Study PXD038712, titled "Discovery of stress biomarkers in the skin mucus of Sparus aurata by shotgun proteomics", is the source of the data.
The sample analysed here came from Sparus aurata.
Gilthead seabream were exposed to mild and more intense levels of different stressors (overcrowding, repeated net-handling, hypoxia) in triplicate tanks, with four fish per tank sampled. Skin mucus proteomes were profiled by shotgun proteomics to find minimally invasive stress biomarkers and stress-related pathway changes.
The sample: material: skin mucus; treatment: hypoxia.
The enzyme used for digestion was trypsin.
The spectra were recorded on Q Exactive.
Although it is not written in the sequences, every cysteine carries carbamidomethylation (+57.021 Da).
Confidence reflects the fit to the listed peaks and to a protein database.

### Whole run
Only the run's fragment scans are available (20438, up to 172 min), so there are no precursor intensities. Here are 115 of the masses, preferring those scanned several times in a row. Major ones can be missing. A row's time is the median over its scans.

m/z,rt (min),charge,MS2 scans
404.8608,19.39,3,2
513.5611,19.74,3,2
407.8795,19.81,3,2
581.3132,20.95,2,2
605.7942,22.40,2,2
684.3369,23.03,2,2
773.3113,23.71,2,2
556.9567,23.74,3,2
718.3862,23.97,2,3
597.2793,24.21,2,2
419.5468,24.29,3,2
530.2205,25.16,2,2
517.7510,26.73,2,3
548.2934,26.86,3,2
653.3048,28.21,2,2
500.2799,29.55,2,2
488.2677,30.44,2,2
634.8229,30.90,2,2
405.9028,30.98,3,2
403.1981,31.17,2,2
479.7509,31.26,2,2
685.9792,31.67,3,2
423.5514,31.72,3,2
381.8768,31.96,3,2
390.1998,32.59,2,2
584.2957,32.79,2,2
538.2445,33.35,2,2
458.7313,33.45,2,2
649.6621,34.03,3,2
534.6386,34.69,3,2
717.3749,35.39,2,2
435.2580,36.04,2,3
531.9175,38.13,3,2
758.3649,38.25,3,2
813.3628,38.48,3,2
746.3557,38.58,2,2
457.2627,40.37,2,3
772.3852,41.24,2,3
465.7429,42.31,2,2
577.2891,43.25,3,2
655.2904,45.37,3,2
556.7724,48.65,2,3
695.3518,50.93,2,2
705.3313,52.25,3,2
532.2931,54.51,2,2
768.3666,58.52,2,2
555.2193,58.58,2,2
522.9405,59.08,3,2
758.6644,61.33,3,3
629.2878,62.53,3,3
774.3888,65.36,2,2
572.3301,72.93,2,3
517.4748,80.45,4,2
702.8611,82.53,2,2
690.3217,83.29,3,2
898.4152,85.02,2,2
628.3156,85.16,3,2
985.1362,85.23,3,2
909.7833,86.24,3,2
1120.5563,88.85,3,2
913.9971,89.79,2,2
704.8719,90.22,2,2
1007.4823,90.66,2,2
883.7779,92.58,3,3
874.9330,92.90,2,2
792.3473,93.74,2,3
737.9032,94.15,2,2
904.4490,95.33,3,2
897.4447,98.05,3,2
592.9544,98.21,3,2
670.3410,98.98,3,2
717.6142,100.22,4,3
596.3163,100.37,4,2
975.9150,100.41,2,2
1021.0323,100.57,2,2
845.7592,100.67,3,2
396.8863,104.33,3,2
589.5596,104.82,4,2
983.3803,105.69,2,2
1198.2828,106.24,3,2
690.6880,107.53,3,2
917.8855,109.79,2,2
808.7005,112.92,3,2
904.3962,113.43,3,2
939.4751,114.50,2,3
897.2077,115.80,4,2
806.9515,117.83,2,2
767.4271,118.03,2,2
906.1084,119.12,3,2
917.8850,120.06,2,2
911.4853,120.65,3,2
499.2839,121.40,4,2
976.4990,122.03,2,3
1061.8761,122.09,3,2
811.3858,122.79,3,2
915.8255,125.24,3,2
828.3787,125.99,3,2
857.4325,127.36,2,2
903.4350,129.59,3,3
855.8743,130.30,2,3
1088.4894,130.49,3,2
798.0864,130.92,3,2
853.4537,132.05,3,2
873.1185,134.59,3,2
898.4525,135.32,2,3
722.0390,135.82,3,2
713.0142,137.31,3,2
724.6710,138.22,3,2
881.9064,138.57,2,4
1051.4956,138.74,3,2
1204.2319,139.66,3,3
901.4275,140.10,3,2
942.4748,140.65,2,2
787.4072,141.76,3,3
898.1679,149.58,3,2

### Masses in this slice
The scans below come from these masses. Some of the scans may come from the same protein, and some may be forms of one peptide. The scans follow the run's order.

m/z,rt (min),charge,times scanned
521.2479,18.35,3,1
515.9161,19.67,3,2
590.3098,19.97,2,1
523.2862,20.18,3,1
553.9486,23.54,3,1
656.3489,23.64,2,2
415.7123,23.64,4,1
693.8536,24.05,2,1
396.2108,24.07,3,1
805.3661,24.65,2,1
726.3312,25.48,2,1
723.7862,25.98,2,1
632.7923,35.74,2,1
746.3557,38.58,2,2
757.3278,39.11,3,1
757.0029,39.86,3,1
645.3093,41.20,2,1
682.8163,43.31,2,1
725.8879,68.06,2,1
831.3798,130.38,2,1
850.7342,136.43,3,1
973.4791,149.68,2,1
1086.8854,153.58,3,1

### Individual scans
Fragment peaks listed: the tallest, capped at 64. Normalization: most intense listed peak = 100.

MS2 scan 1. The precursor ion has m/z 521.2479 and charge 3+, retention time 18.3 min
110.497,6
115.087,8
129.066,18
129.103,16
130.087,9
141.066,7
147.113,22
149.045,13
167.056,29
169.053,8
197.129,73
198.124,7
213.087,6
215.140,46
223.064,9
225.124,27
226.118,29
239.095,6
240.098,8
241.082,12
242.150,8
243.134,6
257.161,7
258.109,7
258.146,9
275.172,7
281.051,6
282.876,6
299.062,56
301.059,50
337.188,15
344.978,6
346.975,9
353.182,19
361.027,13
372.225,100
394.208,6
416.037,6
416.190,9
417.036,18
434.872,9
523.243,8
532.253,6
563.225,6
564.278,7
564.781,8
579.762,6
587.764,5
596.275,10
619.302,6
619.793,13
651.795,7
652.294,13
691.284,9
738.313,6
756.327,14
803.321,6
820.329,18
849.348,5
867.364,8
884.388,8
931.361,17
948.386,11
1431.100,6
Assignment: ELQEQM[+15.9949]SRGDPQK (99%)
Annotation:
110.497,6 n/a
115.087,8 n/a
129.066,18 n/a
129.103,16 y1-H2O
130.087,9 y1-NH3
141.066,7 n/a
147.113,22 y1
149.045,13 n/a
167.056,29 n/a
169.053,8 n/a
197.129,73 n/a
198.124,7 n/a
213.087,6 n/a
215.140,46 a2
223.064,9 n/a
225.124,27 b2-H2O
226.118,29 n/a
239.095,6 n/a
240.098,8 n/a
241.082,12 n/a
242.150,8 n/a
243.134,6 b2
257.161,7 y2-H2O
258.109,7 n/a
258.146,9 y2-NH3
275.172,7 y2
281.051,6 n/a
282.876,6 n/a
299.062,56 n/a
301.059,50 n/a
337.188,15 n/a
344.978,6 n/a
346.975,9 n/a
353.182,19 b3-H2O
361.027,13 n/a
372.225,100 y3
394.208,6 y7++
416.037,6 n/a
416.190,9 internal SRGD
417.036,18 n/a
434.872,9 n/a
523.243,8 y9-NH3++
532.253,6 n/a
563.225,6 n/a
564.278,7 y10-CH4SO++
564.781,8 y10-CH4SO++ iso1
579.762,6 n/a
587.764,5 y10-NH3++
596.275,10 y10++
619.302,6 n/a
619.793,13 n/a
651.795,7 y11-NH3++
652.294,13 n/a
691.284,9 n/a
738.313,6 n/a
756.327,14 n/a
803.321,6 n/a
820.329,18 n/a
849.348,5 n/a
867.364,8 n/a
884.388,8 n/a
931.361,17 n/a
948.386,11 n/a
1431.100,6 n/a

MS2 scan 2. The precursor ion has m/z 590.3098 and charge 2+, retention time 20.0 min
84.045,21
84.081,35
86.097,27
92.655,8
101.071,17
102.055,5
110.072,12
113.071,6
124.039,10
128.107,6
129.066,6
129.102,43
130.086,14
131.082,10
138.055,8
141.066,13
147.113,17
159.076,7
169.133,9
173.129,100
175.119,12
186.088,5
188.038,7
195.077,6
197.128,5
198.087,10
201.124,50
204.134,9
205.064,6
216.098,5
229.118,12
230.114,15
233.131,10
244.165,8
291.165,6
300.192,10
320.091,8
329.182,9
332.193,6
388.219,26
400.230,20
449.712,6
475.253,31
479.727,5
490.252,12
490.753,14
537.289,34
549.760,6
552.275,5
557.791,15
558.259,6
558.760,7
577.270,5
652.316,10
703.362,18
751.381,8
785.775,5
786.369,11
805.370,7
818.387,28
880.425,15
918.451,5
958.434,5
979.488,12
Assignment: TVVEVDHPQR (99%)
Annotation:
84.045,21 E-H2O immonium
84.081,35 n/a
86.097,27 n/a
92.655,8 n/a
101.071,17 Q immonium
102.055,5 E immonium
110.072,12 H immonium
113.071,6 n/a
124.039,10 n/a
128.107,6 n/a
129.066,6 n/a
129.102,43 n/a
130.086,14 n/a
131.082,10 n/a
138.055,8 n/a
141.066,13 n/a
147.113,17 n/a
159.076,7 n/a
169.133,9 n/a
173.129,100 a2
175.119,12 y1
186.088,5 n/a
188.038,7 n/a
195.077,6 n/a
197.128,5 n/a
198.087,10 n/a
201.124,50 b2
204.134,9 n/a
205.064,6 n/a
216.098,5 n/a
229.118,12 n/a
230.114,15 n/a
233.131,10 n/a
244.165,8 n/a
291.165,6 n/a
300.192,10 b3
320.091,8 n/a
329.182,9 n/a
332.193,6 n/a
388.219,26 n/a
400.230,20 y3
449.712,6 n/a
475.253,31 n/a
479.727,5 n/a
490.252,12 y8++
490.753,14 y8++ iso1
537.289,34 y4
549.760,6 n/a
552.275,5 n/a
557.791,15 n/a
558.259,6 n/a
558.760,7 n/a
577.270,5 n/a
652.316,10 y5
703.362,18 n/a
751.381,8 y6
785.775,5 n/a
786.369,11 n/a
805.370,7 n/a
818.387,28 n/a
880.425,15 y7
918.451,5 n/a
958.434,5 n/a
979.488,12 y8

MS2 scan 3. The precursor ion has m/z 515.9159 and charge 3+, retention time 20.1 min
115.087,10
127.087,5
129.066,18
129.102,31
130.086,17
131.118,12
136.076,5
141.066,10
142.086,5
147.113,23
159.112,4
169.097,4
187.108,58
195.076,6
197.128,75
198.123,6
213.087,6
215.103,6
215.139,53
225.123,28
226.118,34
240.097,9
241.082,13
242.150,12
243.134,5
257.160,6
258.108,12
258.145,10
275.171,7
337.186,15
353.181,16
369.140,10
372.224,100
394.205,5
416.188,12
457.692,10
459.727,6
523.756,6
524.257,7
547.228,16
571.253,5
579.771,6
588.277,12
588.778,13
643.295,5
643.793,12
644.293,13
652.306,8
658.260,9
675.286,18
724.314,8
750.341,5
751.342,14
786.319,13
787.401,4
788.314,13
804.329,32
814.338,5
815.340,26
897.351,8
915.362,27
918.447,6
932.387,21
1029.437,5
Relative to scan 1, this peptide measures about 16.00 Da lighter. Recurring here: scan 1's b2, y1, y2, y3 and y7++. Shifted by that mass, divided by the ion's charge: scan 1's y10++ to 588.277.
Assignment: ELQEQMSRGDPQK (99%)
Annotation:
115.087,10 n/a
127.087,5 n/a
129.066,18 n/a
129.102,31 y1-H2O
130.086,17 y1-NH3
131.118,12 n/a
136.076,5 n/a
141.066,10 n/a
142.086,5 n/a
147.113,23 y1
159.112,4 n/a
169.097,4 n/a
187.108,58 n/a
195.076,6 n/a
197.128,75 n/a
198.123,6 n/a
213.087,6 n/a
215.103,6 n/a
215.139,53 a2
225.123,28 b2-H2O
226.118,34 n/a
240.097,9 n/a
241.082,13 n/a
242.150,12 n/a
243.134,5 b2
257.160,6 y2-H2O
258.108,12 n/a
258.145,10 y2-NH3
275.171,7 y2
337.186,15 n/a
353.181,16 b3-H2O
369.140,10 n/a
372.224,100 y3
394.205,5 y7++
416.188,12 internal SRGD
457.692,10 n/a
459.727,6 y8++
523.756,6 y9++
524.257,7 y9++ iso1
547.228,16 n/a
571.253,5 n/a
579.771,6 n/a
588.277,12 y10++
588.778,13 y10++ iso1
643.295,5 y11-H2O++
643.793,12 y11-NH3++
644.293,13 y11-NH3++ iso1
652.306,8 y11++
658.260,9 n/a
675.286,18 n/a
724.314,8 n/a
750.341,5 n/a
751.342,14 n/a
786.319,13 n/a
787.401,4 y7
788.314,13 n/a
804.329,32 n/a
814.338,5 n/a
815.340,26 n/a
897.351,8 n/a
915.362,27 n/a
918.447,6 y8
932.387,21 n/a
1029.437,5 n/a

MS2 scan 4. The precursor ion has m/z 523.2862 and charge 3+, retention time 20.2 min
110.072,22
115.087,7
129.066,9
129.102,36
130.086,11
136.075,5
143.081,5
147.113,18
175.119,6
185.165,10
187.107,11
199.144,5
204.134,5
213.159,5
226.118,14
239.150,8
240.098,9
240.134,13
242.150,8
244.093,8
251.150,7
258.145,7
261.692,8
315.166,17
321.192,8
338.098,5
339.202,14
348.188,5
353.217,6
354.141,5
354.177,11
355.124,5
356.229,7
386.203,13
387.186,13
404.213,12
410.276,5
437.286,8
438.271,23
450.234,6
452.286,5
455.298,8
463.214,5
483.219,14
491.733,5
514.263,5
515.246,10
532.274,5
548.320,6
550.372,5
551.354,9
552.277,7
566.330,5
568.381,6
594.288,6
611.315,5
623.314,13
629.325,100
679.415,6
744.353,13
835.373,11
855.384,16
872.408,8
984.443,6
Assignment: QKVVLQQDPQQEK (99%)
Annotation:
110.072,22 n/a
115.087,7 n/a
129.066,9 n/a
129.102,36 y1-H2O
130.086,11 y1-NH3
136.075,5 n/a
143.081,5 n/a
147.113,18 y1
175.119,6 n/a
185.165,10 internal VL-CO
187.107,11 n/a
199.144,5 internal VV
204.134,5 n/a
213.159,5 internal VL
226.118,14 internal PQ
239.150,8 b2-H2O
240.098,9 n/a
240.134,13 b2-NH3
242.150,8 internal LQ
244.093,8 internal QD
251.150,7 n/a
258.145,7 y2-H2O
261.692,8 n/a
315.166,17 y5++
321.192,8 n/a
338.098,5 n/a
339.202,14 b3-NH3
348.188,5 n/a
353.217,6 n/a
354.141,5 n/a
354.177,11 internal PQQ
355.124,5 n/a
356.229,7 b3
386.203,13 y3-H2O
387.186,13 y3-NH3
404.213,12 y3
410.276,5 n/a
437.286,8 b4-H2O
438.271,23 b4-NH3
450.234,6 n/a
452.286,5 n/a
455.298,8 b4
463.214,5 n/a
483.219,14 internal PQQE
491.733,5 y8-H2O++
514.263,5 y4-H2O
515.246,10 y4-NH3
532.274,5 y4
548.320,6 n/a
550.372,5 b5-H2O
551.354,9 b5-NH3
552.277,7 n/a
566.330,5 n/a
568.381,6 b5
594.288,6 n/a
611.315,5 y5-H2O
623.314,13 n/a
629.325,100 y5
679.415,6 b6-NH3
744.353,13 y6
835.373,11 n/a
855.384,16 y7-NH3
872.408,8 y7
984.443,6 n/a
Probably mixed in: LHETAAM[+15.9949]AAQHSM[+15.9949]VDDGSGK [z=4] - y2 204.134, b2 251.150, y4 348.188, y5 463.214, b5 552.277, b6 623.314

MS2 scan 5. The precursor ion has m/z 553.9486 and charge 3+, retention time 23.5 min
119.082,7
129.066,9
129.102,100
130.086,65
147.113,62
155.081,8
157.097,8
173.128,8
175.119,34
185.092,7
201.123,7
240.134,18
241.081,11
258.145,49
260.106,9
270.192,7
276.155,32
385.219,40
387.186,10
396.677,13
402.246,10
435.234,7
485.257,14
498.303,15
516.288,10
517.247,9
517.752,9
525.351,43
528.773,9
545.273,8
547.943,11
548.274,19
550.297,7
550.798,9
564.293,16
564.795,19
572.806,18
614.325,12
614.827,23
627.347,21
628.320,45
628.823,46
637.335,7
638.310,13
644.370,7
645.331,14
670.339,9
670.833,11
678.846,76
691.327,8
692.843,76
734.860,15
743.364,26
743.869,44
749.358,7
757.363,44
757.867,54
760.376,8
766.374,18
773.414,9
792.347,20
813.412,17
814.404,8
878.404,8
Assignment: RLDLEGERSAQEEK (99%)
Annotation:
119.082,7 n/a
129.066,9 n/a
129.102,100 y1-H2O
130.086,65 y1-NH3
147.113,62 y1
155.081,8 n/a
157.097,8 n/a
173.128,8 n/a
175.119,34 n/a
185.092,7 n/a
201.123,7 n/a
240.134,18 n/a
241.081,11 n/a
258.145,49 y2-H2O
260.106,9 n/a
270.192,7 b2
276.155,32 y2
385.219,40 b3
387.186,10 y3-H2O
396.677,13 n/a
402.246,10 n/a
435.234,7 n/a
485.257,14 b8++
498.303,15 b4
516.288,10 n/a
517.247,9 y9++
517.752,9 y9++ iso1
525.351,43 n/a
528.773,9 b9++
545.273,8 n/a
547.943,11 precursor-H2O+++
548.274,19 precursor-NH3+++
550.297,7 n/a
550.798,9 n/a
564.293,16 b10++
564.795,19 b10++ iso1
572.806,18 n/a
614.325,12 n/a
614.827,23 n/a
627.347,21 b5
628.320,45 b11++
628.823,46 b11++ iso1
637.335,7 n/a
638.310,13 y11++
644.370,7 n/a
645.331,14 n/a
670.339,9 n/a
670.833,11 n/a
678.846,76 n/a
691.327,8 y6
692.843,76 b12++
734.860,15 n/a
743.364,26 y13-H2O++
743.869,44 y13-H2O++ iso1
749.358,7 n/a
757.363,44 b13++
757.867,54 b13++ iso1
760.376,8 n/a
766.374,18 n/a
773.414,9 n/a
792.347,20 n/a
813.412,17 b7
814.404,8 n/a
878.404,8 n/a

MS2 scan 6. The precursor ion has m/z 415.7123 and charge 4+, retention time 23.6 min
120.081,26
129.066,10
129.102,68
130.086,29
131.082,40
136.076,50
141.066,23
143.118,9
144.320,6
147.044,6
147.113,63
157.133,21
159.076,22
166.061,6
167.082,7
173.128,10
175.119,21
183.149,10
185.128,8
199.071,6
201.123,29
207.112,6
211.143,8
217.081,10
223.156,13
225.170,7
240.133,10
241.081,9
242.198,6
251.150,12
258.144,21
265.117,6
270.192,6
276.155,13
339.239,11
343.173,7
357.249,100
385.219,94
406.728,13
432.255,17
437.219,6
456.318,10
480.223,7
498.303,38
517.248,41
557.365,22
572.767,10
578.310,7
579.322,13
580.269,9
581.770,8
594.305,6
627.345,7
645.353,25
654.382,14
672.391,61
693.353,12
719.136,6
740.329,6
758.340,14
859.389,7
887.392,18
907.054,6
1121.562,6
The same neutral mass as scan 5, in a different charge state and at about the same time. Shared peaks include that scan's b2, b3, b4, b5, y1, y2 and y9++.
Assignment: RLDLEGERSAQEEK (90%)
Annotation:
120.081,26 n/a
129.066,10 n/a
129.102,68 y1-H2O
130.086,29 y1-NH3
131.082,40 n/a
136.076,50 n/a
141.066,23 n/a
143.118,9 n/a
144.320,6 n/a
147.044,6 n/a
147.113,63 y1
157.133,21 n/a
159.076,22 n/a
166.061,6 n/a
167.082,7 n/a
173.128,10 n/a
175.119,21 n/a
183.149,10 n/a
185.128,8 n/a
199.071,6 n/a
201.123,29 n/a
207.112,6 n/a
211.143,8 n/a
217.081,10 n/a
223.156,13 n/a
225.170,7 n/a
240.133,10 n/a
241.081,9 n/a
242.198,6 a2
251.150,12 n/a
258.144,21 y2-H2O
265.117,6 n/a
270.192,6 b2
276.155,13 y2
339.239,11 n/a
343.173,7 internal GER
357.249,100 n/a
385.219,94 b3
406.728,13 n/a
432.255,17 n/a
437.219,6 n/a
456.318,10 n/a
480.223,7 y8-NH3++
498.303,38 b4
517.248,41 y9++
557.365,22 n/a
572.767,10 y10-H2O++
578.310,7 n/a
579.322,13 n/a
580.269,9 n/a
581.770,8 y10++
594.305,6 n/a
627.345,7 b5
645.353,25 n/a
654.382,14 n/a
672.391,61 n/a
693.353,12 n/a
719.136,6 n/a
740.329,6 n/a
758.340,14 n/a
859.389,7 n/a
887.392,18 n/a
907.054,6 n/a
1121.562,6 n/a

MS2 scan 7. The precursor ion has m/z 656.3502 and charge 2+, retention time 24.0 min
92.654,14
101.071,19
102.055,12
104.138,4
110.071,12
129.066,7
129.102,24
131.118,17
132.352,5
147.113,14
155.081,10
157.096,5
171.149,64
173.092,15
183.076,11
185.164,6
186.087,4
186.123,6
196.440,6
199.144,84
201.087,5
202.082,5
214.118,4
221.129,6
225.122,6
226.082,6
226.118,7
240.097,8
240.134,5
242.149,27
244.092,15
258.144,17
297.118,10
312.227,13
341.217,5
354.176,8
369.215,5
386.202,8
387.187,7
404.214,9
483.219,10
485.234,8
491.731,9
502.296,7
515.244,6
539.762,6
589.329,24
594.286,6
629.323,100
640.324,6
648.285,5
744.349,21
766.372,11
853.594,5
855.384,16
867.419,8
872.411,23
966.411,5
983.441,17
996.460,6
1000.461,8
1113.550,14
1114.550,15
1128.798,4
Compared with scan 4, the neutral mass is about 256.15 Da lighter. The peaks in common include that scan's y1, y3, y5, y6 and y7. Shifted by that mass: scan 4's b4 to 199.144 (b2 here), b5 to 312.227 (b3 here).
Assignment: VVLQQDPQQEK (99%)
Annotation:
92.654,14 n/a
101.071,19 Q immonium
102.055,12 E immonium
104.138,4 n/a
110.071,12 n/a
129.066,7 n/a
129.102,24 y1-H2O
131.118,17 n/a
132.352,5 n/a
147.113,14 y1
155.081,10 n/a
157.096,5 n/a
171.149,64 a2
173.092,15 n/a
183.076,11 n/a
185.164,6 n/a
186.087,4 n/a
186.123,6 n/a
196.440,6 n/a
199.144,84 b2
201.087,5 n/a
202.082,5 n/a
214.118,4 n/a
221.129,6 n/a
225.122,6 n/a
226.082,6 n/a
226.118,7 internal PQ
240.097,8 n/a
240.134,5 n/a
242.149,27 internal LQ
244.092,15 internal QD
258.144,17 y2-H2O
297.118,10 n/a
312.227,13 b3
341.217,5 internal VLQ
354.176,8 internal PQQ
369.215,5 n/a
386.202,8 y3-H2O
387.187,7 y3-NH3
404.214,9 y3
483.219,10 internal PQQE
485.234,8 internal LQQD
491.731,9 y8-H2O++
502.296,7 n/a
515.244,6 y4-NH3
539.762,6 n/a
589.329,24 n/a
594.286,6 n/a
629.323,100 y5
640.324,6 n/a
648.285,5 n/a
744.349,21 y6
766.372,11 n/a
853.594,5 n/a
855.384,16 y7-NH3
867.419,8 n/a
872.411,23 y7
966.411,5 n/a
983.441,17 y8-NH3
996.460,6 n/a
1000.461,8 y8
1113.550,14 y9
1114.550,15 y9 iso1
1128.798,4 n/a

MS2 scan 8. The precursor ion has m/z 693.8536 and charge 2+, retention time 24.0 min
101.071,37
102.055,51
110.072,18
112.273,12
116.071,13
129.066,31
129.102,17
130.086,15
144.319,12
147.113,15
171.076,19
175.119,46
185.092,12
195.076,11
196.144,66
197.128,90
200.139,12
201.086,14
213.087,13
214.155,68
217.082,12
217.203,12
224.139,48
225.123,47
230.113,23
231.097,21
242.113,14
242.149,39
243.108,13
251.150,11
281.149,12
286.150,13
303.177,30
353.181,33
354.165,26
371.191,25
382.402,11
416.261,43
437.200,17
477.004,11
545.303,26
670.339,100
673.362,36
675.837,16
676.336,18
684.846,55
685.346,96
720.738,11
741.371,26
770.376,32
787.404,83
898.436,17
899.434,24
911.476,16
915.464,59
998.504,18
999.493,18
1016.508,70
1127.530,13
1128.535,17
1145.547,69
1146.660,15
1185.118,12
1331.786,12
Assignment: QLETQNQELQR (99%)
Annotation:
101.071,37 a1
102.055,51 E immonium
110.072,18 n/a
112.273,12 n/a
116.071,13 n/a
129.066,31 n/a
129.102,17 n/a
130.086,15 n/a
144.319,12 n/a
147.113,15 n/a
171.076,19 n/a
175.119,46 y1
185.092,12 n/a
195.076,11 n/a
196.144,66 n/a
197.128,90 n/a
200.139,12 n/a
201.086,14 n/a
213.087,13 internal ET-H2O
214.155,68 a2
217.082,12 n/a
217.203,12 n/a
224.139,48 b2-H2O
225.123,47 b2-NH3
230.113,23 internal TQ
231.097,21 internal ET
242.113,14 n/a
242.149,39 b2
243.108,13 internal QN
251.150,11 n/a
281.149,12 n/a
286.150,13 y2-NH3
303.177,30 y2
353.181,33 b3-H2O
354.165,26 b3-NH3
371.191,25 b3
382.402,11 n/a
416.261,43 y3
437.200,17 n/a
477.004,11 n/a
545.303,26 y4
670.339,100 n/a
673.362,36 y5
675.837,16 n/a
676.336,18 n/a
684.846,55 precursor-H2O++
685.346,96 n/a
720.738,11 n/a
741.371,26 n/a
770.376,32 y6-NH3
787.404,83 y6
898.436,17 y7-NH3
899.434,24 n/a
911.476,16 n/a
915.464,59 y7
998.504,18 y8-H2O
999.493,18 y8-NH3
1016.508,70 y8
1127.530,13 n/a
1128.535,17 y9-NH3
1145.547,69 y9
1146.660,15 n/a
1185.118,12 n/a
1331.786,12 n/a

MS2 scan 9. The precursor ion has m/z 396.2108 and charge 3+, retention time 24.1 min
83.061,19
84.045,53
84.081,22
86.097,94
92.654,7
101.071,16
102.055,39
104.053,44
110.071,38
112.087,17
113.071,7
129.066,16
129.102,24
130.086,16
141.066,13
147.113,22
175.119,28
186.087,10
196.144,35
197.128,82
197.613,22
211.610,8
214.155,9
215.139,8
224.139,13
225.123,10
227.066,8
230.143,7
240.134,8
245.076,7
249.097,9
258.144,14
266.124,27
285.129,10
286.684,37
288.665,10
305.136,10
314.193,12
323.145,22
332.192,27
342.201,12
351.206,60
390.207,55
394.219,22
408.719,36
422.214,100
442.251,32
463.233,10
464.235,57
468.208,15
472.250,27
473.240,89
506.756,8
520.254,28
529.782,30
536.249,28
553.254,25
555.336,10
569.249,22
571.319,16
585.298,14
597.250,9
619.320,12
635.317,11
Assignment: QLEDEIQRR (99%)
Annotation:
83.061,19 n/a
84.045,53 E-H2O immonium
84.081,22 n/a
86.097,94 L/I immonium
92.654,7 n/a
101.071,16 a1
102.055,39 E immonium
104.053,44 n/a
110.071,38 n/a
112.087,17 R-NH3 immonium
113.071,7 n/a
129.066,16 n/a
129.102,24 n/a
130.086,16 n/a
141.066,13 n/a
147.113,22 n/a
175.119,28 y1
186.087,10 n/a
196.144,35 n/a
197.128,82 n/a
197.613,22 n/a
211.610,8 n/a
214.155,9 a2
215.139,8 n/a
224.139,13 b2-H2O
225.123,10 b2-NH3
227.066,8 n/a
230.143,7 y3++
240.134,8 n/a
245.076,7 n/a
249.097,9 n/a
258.144,14 n/a
266.124,27 n/a
285.129,10 n/a
286.684,37 y4++
288.665,10 n/a
305.136,10 n/a
314.193,12 y2-NH3
323.145,22 n/a
332.192,27 n/a
342.201,12 y5-H2O++
351.206,60 y5++
390.207,55 precursor-H2O+++
394.219,22 n/a
408.719,36 y6++
422.214,100 n/a
442.251,32 y3-NH3
463.233,10 n/a
464.235,57 y7-H2O++
468.208,15 b4-H2O
472.250,27 n/a
473.240,89 y7++
506.756,8 b8++
520.254,28 n/a
529.782,30 y8++
536.249,28 n/a
553.254,25 n/a
555.336,10 y4-NH3
569.249,22 n/a
571.319,16 n/a
585.298,14 n/a
597.250,9 b5-H2O
619.320,12 n/a
635.317,11 n/a

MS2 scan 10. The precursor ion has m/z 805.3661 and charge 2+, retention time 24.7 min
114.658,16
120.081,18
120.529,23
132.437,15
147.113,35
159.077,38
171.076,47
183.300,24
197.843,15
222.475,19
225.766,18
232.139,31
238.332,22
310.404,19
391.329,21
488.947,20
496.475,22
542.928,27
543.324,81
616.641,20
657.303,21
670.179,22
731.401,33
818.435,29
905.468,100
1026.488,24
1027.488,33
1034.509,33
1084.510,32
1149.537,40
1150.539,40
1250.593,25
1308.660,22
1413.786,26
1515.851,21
Assignment: SAGGSTDESSSTPTIGR (99%)
Annotation:
114.658,16 n/a
120.081,18 n/a
120.529,23 n/a
132.437,15 n/a
147.113,35 n/a
159.077,38 b2
171.076,47 n/a
183.300,24 n/a
197.843,15 n/a
222.475,19 n/a
225.766,18 n/a
232.139,31 y2
238.332,22 n/a
310.404,19 n/a
391.329,21 n/a
488.947,20 n/a
496.475,22 n/a
542.928,27 n/a
543.324,81 y5
616.641,20 n/a
657.303,21 n/a
670.179,22 n/a
731.401,33 y7
818.435,29 y8
905.468,100 y9
1026.488,24 n/a
1027.488,33 n/a
1034.509,33 y10
1084.510,32 n/a
1149.537,40 y11
1150.539,40 y11 iso1
1250.593,25 y12
1308.660,22 n/a
1413.786,26 n/a
1515.851,21 n/a

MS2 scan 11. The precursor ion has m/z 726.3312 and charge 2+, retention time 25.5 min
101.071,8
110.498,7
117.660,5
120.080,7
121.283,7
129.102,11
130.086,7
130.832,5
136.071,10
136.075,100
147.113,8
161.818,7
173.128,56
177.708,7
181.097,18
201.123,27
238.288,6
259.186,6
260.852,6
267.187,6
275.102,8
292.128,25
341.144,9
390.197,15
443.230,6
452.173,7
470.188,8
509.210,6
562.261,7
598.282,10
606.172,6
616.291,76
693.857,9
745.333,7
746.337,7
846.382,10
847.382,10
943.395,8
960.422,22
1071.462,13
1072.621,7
Assignment: SLYQNTEPENEK (90%)
Annotation:
101.071,8 Q immonium
110.498,7 n/a
117.660,5 n/a
120.080,7 n/a
121.283,7 n/a
129.102,11 y1-H2O
130.086,7 y1-NH3
130.832,5 n/a
136.071,10 n/a
136.075,100 Y immonium
147.113,8 y1
161.818,7 n/a
173.128,56 a2
177.708,7 n/a
181.097,18 n/a
201.123,27 b2
238.288,6 n/a
259.186,6 n/a
260.852,6 n/a
267.187,6 n/a
275.102,8 n/a
292.128,25 internal YQ
341.144,9 internal PEN
390.197,15 y3
443.230,6 n/a
452.173,7 n/a
470.188,8 internal EPEN
509.210,6 n/a
562.261,7 n/a
598.282,10 y5-H2O
606.172,6 n/a
616.291,76 y5
693.857,9 n/a
745.333,7 y6
746.337,7 n/a
846.382,10 y7
847.382,10 y7 iso1
943.395,8 y8-NH3
960.422,22 y8
1071.462,13 y9-NH3
1072.621,7 n/a

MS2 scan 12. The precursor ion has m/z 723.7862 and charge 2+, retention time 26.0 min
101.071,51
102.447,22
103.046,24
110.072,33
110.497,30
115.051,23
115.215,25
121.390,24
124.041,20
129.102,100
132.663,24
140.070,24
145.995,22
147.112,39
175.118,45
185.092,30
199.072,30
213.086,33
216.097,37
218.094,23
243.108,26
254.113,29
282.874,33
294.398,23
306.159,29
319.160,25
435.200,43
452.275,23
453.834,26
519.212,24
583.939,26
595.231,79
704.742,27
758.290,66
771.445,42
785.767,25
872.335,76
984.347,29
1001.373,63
Assignment: ETSQENYCEMR (99%)
Annotation:
101.071,51 Q immonium
102.447,22 n/a
103.046,24 n/a
110.072,33 n/a
110.497,30 n/a
115.051,23 n/a
115.215,25 n/a
121.390,24 n/a
124.041,20 n/a
129.102,100 n/a
132.663,24 n/a
140.070,24 n/a
145.995,22 n/a
147.112,39 n/a
175.118,45 y1
185.092,30 n/a
199.072,30 n/a
213.086,33 b2-H2O
216.097,37 n/a
218.094,23 n/a
243.108,26 n/a
254.113,29 n/a
282.874,33 n/a
294.398,23 n/a
306.159,29 y2
319.160,25 n/a
435.200,43 y3
452.275,23 n/a
453.834,26 n/a
519.212,24 n/a
583.939,26 n/a
595.231,79 y4
704.742,27 n/a
758.290,66 y5
771.445,42 n/a
785.767,25 n/a
872.335,76 y6
984.347,29 y7-NH3
1001.373,63 y7

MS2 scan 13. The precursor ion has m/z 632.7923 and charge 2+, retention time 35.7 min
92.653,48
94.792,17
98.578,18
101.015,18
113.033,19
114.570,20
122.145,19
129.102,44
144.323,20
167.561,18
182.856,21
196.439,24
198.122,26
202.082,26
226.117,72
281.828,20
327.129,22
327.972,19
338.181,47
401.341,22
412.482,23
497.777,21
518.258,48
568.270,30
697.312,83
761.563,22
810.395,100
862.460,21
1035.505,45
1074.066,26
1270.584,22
Assignment: NDPQLETEYR (99%)
Annotation:
92.653,48 n/a
94.792,17 n/a
98.578,18 n/a
101.015,18 n/a
113.033,19 n/a
114.570,20 n/a
122.145,19 n/a
129.102,44 n/a
144.323,20 n/a
167.561,18 n/a
182.856,21 n/a
196.439,24 n/a
198.122,26 internal PQ-CO
202.082,26 a2
226.117,72 internal PQ
281.828,20 n/a
327.129,22 b3
327.972,19 n/a
338.181,47 y2
401.341,22 n/a
412.482,23 n/a
497.777,21 n/a
518.258,48 y8++
568.270,30 b5
697.312,83 b6
761.563,22 n/a
810.395,100 y6
862.460,21 n/a
1035.505,45 y8
1074.066,26 n/a
1270.584,22 n/a

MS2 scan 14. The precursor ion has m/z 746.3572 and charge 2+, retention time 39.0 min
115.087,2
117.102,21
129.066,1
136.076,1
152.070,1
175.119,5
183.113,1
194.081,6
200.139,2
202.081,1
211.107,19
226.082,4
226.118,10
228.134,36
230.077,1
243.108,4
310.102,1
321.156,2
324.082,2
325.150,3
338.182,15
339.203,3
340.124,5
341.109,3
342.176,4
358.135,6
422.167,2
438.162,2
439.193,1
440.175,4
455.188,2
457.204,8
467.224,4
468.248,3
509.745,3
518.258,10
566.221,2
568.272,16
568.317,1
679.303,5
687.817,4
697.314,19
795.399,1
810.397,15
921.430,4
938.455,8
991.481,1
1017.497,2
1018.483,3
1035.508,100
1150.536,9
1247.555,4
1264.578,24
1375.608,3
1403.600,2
Relative to scan 13, the neutral mass is about 227.13 Da heavier. Recurring here: that scan's y2, y6, y8 and y8++. Moved by the same mass: that scan's b5 to 795.399 (b7 here).
Assignment: VQNDPQLETEYR (99%)
Annotation:
115.087,2 n/a
117.102,21 n/a
129.066,1 n/a
136.076,1 Y immonium
152.070,1 n/a
175.119,5 y1
183.113,1 n/a
194.081,6 n/a
200.139,2 a2
202.081,1 internal ND-CO
211.107,19 b2-NH3
226.082,4 n/a
226.118,10 internal PQ
228.134,36 b2
230.077,1 internal ND
243.108,4 internal QN
310.102,1 n/a
321.156,2 y2-NH3
324.082,2 n/a
325.150,3 b3-NH3
338.182,15 y2
339.203,3 internal PQL
340.124,5 n/a
341.109,3 n/a
342.176,4 b3
358.135,6 internal QND
422.167,2 n/a
438.162,2 n/a
439.193,1 b4-H2O
440.175,4 b4-NH3
455.188,2 internal QNDP
457.204,8 b4
467.224,4 y3
468.248,3 internal PQLE
509.745,3 y8-NH3++
518.258,10 y8++
566.221,2 n/a
568.272,16 y4
568.317,1 n/a
679.303,5 y5-H2O
687.817,4 y11-H2O++
697.314,19 y5
795.399,1 b7
810.397,15 y6
921.430,4 y7-NH3
938.455,8 y7
991.481,1 n/a
1017.497,2 y8-H2O
1018.483,3 y8-NH3
1035.508,100 y8
1150.536,9 y9
1247.555,4 y10-NH3
1264.578,24 y10
1375.608,3 y11-NH3
1403.600,2 n/a

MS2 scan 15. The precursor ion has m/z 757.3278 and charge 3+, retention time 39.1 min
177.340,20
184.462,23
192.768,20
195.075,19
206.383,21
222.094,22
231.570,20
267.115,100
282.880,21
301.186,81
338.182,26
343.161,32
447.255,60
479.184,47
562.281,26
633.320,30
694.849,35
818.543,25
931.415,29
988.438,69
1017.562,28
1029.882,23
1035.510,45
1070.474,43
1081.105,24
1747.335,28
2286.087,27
Assignment: MYNDDQDSFVRHEAN[+0.9840]GSGVK (90%)
Annotation:
177.340,20 n/a
184.462,23 n/a
192.768,20 n/a
195.075,19 n/a
206.383,21 n/a
222.094,22 n/a
231.570,20 n/a
267.115,100 a2
282.880,21 n/a
301.186,81 n/a
338.182,26 n/a
343.161,32 n/a
447.255,60 y5
479.184,47 n/a
562.281,26 y6
633.320,30 y7
694.849,35 y13++
818.543,25 n/a
931.415,29 y17++
988.438,69 y18++
1017.562,28 n/a
1029.882,23 n/a
1035.510,45 n/a
1070.474,43 n/a
1081.105,24 n/a
1747.335,28 n/a
2286.087,27 n/a

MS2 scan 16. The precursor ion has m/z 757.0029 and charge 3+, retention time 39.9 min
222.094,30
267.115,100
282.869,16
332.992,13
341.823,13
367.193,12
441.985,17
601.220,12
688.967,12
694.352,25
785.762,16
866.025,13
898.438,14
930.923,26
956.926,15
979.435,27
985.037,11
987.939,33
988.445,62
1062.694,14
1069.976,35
Compared with scan 15, the neutral mass is about 0.97 Da lighter. Shifted by that mass, divided by the ion's charge: scan 15's y13++ to 694.352, y17++ to 930.923, y18++ to 987.939.
Assignment: MYNDDQDSFVRHEANGSGVK (60%)
Annotation:
222.094,30 n/a
267.115,100 a2
282.869,16 n/a
332.992,13 n/a
341.823,13 n/a
367.193,12 n/a
441.985,17 n/a
601.220,12 n/a
688.967,12 n/a
694.352,25 y13++
785.762,16 n/a
866.025,13 n/a
898.438,14 y9
930.923,26 y17++
956.926,15 n/a
979.435,27 y18-NH3++
985.037,11 n/a
987.939,33 y18++
988.445,62 y18++ iso1
1062.694,14 n/a
1069.976,35 n/a

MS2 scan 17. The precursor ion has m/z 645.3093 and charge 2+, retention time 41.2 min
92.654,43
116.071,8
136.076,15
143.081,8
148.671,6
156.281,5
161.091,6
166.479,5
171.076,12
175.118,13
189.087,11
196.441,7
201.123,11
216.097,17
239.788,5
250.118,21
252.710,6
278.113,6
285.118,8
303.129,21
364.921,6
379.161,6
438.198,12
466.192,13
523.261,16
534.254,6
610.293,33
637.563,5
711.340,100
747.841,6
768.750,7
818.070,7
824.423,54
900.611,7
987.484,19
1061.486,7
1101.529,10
Assignment: STNYLTSGYQR (99%)
Annotation:
92.654,43 n/a
116.071,8 n/a
136.076,15 Y immonium
143.081,8 n/a
148.671,6 n/a
156.281,5 n/a
161.091,6 a2
166.479,5 n/a
171.076,12 b2-H2O
175.118,13 y1
189.087,11 b2
196.441,7 n/a
201.123,11 n/a
216.097,17 internal TN
239.788,5 n/a
250.118,21 internal NY-CO
252.710,6 n/a
278.113,6 internal NY
285.118,8 b3-H2O
303.129,21 b3
364.921,6 n/a
379.161,6 internal TNY
438.198,12 a4
466.192,13 b4
523.261,16 y4
534.254,6 n/a
610.293,33 y5
637.563,5 n/a
711.340,100 y6
747.841,6 n/a
768.750,7 n/a
818.070,7 n/a
824.423,54 y7
900.611,7 n/a
987.484,19 y8
1061.486,7 n/a
1101.529,10 y9

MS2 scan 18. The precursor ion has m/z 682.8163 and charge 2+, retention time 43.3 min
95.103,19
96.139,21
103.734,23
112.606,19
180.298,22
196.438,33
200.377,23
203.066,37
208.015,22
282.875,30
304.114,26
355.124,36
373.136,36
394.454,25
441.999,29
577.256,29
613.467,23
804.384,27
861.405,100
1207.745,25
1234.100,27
Assignment: SDTSIGNIADESR (90%)
Annotation:
95.103,19 n/a
96.139,21 n/a
103.734,23 n/a
112.606,19 n/a
180.298,22 n/a
196.438,33 n/a
200.377,23 n/a
203.066,37 b2
208.015,22 n/a
282.875,30 n/a
304.114,26 b3
355.124,36 n/a
373.136,36 b4-H2O
394.454,25 n/a
441.999,29 n/a
577.256,29 y5
613.467,23 n/a
804.384,27 y7
861.405,100 y8
1207.745,25 n/a
1234.100,27 n/a

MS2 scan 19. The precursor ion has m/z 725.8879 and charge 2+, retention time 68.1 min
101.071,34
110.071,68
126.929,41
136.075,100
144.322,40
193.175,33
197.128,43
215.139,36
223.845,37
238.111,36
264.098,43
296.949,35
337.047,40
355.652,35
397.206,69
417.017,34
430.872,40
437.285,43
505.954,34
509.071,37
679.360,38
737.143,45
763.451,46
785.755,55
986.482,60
Assignment: LTLHGLQQYYSK (90%)
Annotation:
101.071,34 Q immonium
110.071,68 H immonium
126.929,41 n/a
136.075,100 Y immonium
144.322,40 n/a
193.175,33 n/a
197.128,43 b2-H2O
215.139,36 b2
223.845,37 n/a
238.111,36 n/a
264.098,43 n/a
296.949,35 n/a
337.047,40 n/a
355.652,35 n/a
397.206,69 y3
417.017,34 n/a
430.872,40 n/a
437.285,43 n/a
505.954,34 n/a
509.071,37 n/a
679.360,38 n/a
737.143,45 n/a
763.451,46 b7
785.755,55 n/a
986.482,60 y8

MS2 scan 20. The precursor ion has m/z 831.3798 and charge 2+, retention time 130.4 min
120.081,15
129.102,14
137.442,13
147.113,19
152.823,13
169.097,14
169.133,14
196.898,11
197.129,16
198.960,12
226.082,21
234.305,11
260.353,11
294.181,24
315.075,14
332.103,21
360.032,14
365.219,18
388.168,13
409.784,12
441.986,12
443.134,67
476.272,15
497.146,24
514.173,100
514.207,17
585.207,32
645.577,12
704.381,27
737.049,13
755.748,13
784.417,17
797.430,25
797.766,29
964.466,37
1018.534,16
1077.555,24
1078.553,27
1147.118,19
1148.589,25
Assignment: CGNQ[-17.0265]AAIMELDDTLK (55%) or CGN[-17.0265]QAAIMELDDTLK (20%)
The peaks do not settle the modification site.
Annotation (best match):
120.081,15 n/a
129.102,14 y1-H2O
137.442,13 n/a
147.113,19 y1
152.823,13 n/a
169.097,14 n/a
169.133,14 n/a
196.898,11 n/a
197.129,16 n/a
198.960,12 n/a
226.082,21 internal NQ[-17.0265]
234.305,11 n/a
260.353,11 n/a
294.181,24 n/a
315.075,14 b3-NH3
332.103,21 b3
360.032,14 n/a
365.219,18 n/a
388.168,13 n/a
409.784,12 n/a
441.986,12 n/a
443.134,67 b4
476.272,15 y4
497.146,24 b5-NH3
514.173,100 b5
514.207,17 n/a
585.207,32 b6
645.577,12 n/a
704.381,27 y6
737.049,13 n/a
755.748,13 n/a
784.417,17 n/a
797.430,25 n/a
797.766,29 n/a
964.466,37 y8
1018.534,16 n/a
1077.555,24 y9
1078.553,27 y9 iso1
1147.118,19 n/a
1148.589,25 y10

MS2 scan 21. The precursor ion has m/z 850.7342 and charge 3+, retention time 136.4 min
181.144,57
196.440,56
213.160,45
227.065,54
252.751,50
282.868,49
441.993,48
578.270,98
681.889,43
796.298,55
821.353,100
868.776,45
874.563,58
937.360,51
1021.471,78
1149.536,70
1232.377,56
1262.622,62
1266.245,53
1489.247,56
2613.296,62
Assignment: SVNLDQWTSEQIQSIQDMGNTR (60%)
Annotation:
181.144,57 n/a
196.440,56 n/a
213.160,45 n/a
227.065,54 n/a
252.751,50 n/a
282.868,49 n/a
441.993,48 n/a
578.270,98 y5
681.889,43 n/a
796.298,55 n/a
821.353,100 y7
868.776,45 n/a
874.563,58 n/a
937.360,51 n/a
1021.471,78 y9
1149.536,70 y10
1232.377,56 n/a
1262.622,62 y11
1266.245,53 n/a
1489.247,56 n/a
2613.296,62 n/a

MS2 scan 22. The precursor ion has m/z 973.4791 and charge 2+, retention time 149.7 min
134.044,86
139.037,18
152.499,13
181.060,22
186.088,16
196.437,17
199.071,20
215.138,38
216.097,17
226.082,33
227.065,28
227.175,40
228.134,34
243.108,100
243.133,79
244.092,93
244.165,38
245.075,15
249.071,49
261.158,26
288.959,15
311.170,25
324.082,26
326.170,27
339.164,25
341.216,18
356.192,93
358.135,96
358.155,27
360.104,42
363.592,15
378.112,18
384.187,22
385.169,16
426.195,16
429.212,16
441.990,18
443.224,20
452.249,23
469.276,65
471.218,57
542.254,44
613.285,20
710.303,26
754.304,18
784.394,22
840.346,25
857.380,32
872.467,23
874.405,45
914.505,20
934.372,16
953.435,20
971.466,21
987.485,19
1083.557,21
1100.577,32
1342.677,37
Assignment: NENLAANFLLNQLLEDD (99%)
Annotation:
134.044,86 y1
139.037,18 n/a
152.499,13 n/a
181.060,22 n/a
186.088,16 internal AN
196.437,17 n/a
199.071,20 n/a
215.138,38 internal LE-CO
216.097,17 a2
226.082,33 b2-H2O
227.065,28 b2-NH3
227.175,40 internal LL
228.134,34 internal NL
243.108,100 internal NQ
243.133,79 internal LE
244.092,93 b2
244.165,38 n/a
245.075,15 internal ED
249.071,49 y2
261.158,26 internal FL
288.959,15 n/a
311.170,25 n/a
324.082,26 n/a
326.170,27 n/a
339.164,25 n/a
341.216,18 internal LLN
356.192,93 internal LNQ
358.135,96 b3
358.155,27 n/a
360.104,42 y3-H2O
363.592,15 n/a
378.112,18 y3
384.187,22 n/a
385.169,16 n/a
426.195,16 n/a
429.212,16 n/a
441.990,18 n/a
443.224,20 a4
452.249,23 n/a
469.276,65 internal LLNQ
471.218,57 b4
542.254,44 b5
613.285,20 b6
710.303,26 b7-NH3
754.304,18 n/a
784.394,22 n/a
840.346,25 n/a
857.380,32 b8-NH3
872.467,23 n/a
874.405,45 b8
914.505,20 n/a
934.372,16 n/a
953.435,20 n/a
971.466,21 n/a
987.485,19 b9
1083.557,21 n/a
1100.577,32 b10
1342.677,37 b12

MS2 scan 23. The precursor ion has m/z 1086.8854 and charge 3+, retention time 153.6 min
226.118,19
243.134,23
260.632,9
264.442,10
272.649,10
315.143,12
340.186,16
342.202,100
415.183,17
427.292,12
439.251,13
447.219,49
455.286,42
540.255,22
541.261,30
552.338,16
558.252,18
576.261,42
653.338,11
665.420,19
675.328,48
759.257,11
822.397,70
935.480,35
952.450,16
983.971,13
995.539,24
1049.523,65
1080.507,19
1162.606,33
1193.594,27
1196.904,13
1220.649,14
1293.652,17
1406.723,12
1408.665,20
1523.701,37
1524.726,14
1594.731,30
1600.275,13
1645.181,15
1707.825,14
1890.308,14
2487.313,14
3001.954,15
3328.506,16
Assignment: VLELPIENSPQW[+15.9949]QLADDMLNLFVENEGK at M+1 (65%) or VLELPIENSP[+15.9949]QWQLADDMLNLFVENEGK at M+1 (25%)
The peaks do not settle the modification site.
Annotation (best match):
226.118,19 internal PQ
243.134,23 internal LE
260.632,9 n/a
264.442,10 n/a
272.649,10 n/a
315.143,12 n/a
340.186,16 internal ELP
342.202,100 b3
415.183,17 internal LADD
427.292,12 a4
439.251,13 n/a
447.219,49 y4
455.286,42 b4
540.255,22 n/a
541.261,30 internal PIENS
552.338,16 b5
558.252,18 y5-H2O
576.261,42 y5
653.338,11 n/a
665.420,19 b6
675.328,48 y6
759.257,11 n/a
822.397,70 y7
935.480,35 y8
952.450,16 n/a
983.971,13 n/a
995.539,24 b9
1049.523,65 y9
1080.507,19 n/a
1162.606,33 y10
1193.594,27 n/a
1196.904,13 n/a
1220.649,14 b11
1293.652,17 y11
1406.723,12 n/a
1408.665,20 y12
1523.701,37 y13
1524.726,14 n/a
1594.731,30 y14
1600.275,13 n/a
1645.181,15 n/a
1707.825,14 y15
1890.308,14 n/a
2487.313,14 n/a
3001.954,15 n/a
3328.506,16 n/a

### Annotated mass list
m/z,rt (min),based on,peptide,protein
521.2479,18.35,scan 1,ELQEQM[+15.9949]SRGDPQK,BZW1
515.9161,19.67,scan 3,ELQEQMSRGDPQK,BZW1
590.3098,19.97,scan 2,TVVEVDHPQR,Envoplakin-like (A0A671U1W8)
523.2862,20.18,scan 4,QKVVLQQDPQQEK,PPL
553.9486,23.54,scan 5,RLDLEGERSAQEEK,PPL
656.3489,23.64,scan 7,VVLQQDPQQEK,PPL
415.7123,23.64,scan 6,RLDLEGERSAQEEK,PPL
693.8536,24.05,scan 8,QLETQNQELQR,GCC2
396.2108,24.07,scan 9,QLEDEIQRR,PPL
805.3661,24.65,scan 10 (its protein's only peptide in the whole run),SAGGSTDESSSTPTIGR,fyb1b (rests on one peptide)
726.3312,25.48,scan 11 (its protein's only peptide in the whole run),SLYQNTEPENEK,RAP1GDS1 (rests on one peptide)
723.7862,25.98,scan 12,ETSQENYCEMR,LMO7
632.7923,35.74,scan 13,NDPQLETEYR,PPL
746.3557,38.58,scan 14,VQNDPQLETEYR,PPL
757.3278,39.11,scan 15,MYNDDQDSFVRHEAN[+0.9840]GSGVK,Bryoporin-like (A0A671XID9)
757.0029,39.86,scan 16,MYNDDQDSFVRHEANGSGVK (uncertain),"Bryoporin-like (A0A671XID9), if the peptide is right"
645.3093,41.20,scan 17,STNYLTSGYQR,Alpha-2-macroglobulin bait region domain-containing protein (A0A671UBV1)
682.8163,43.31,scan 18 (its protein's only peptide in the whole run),SDTSIGNIADESR,von Willebrand factor A domain-containing protein 7-like (A0A671TYK1) (rests on one peptide)
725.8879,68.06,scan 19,LTLHGLQQYYSK,DDX39A
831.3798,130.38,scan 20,CGNQ[-17.0265]AAIMELDDTLK (uncertain),"Serine/threonine-protein phosphatase (A0A671UL29), if the peptide is right"
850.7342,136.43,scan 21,SVNLDQWTSEQIQSIQDMGNTR (uncertain),"SMAP1, if the peptide is right"
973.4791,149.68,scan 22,NENLAANFLLNQLLEDD,RAD23A
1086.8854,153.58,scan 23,VLELPIENSPQW[+15.9949]QLADDMLNLFVENEGK at M+1 (site uncertain),HSPA4

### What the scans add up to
- Scans 4, 5, 6, 7, 9, 13 and 14: 6 peptides of Periplakin (PPL, A0A671V0I1). These scans cover residues 899-907, 1061-1072, 1323-1336 and 1446-1458 of its 1758 residues.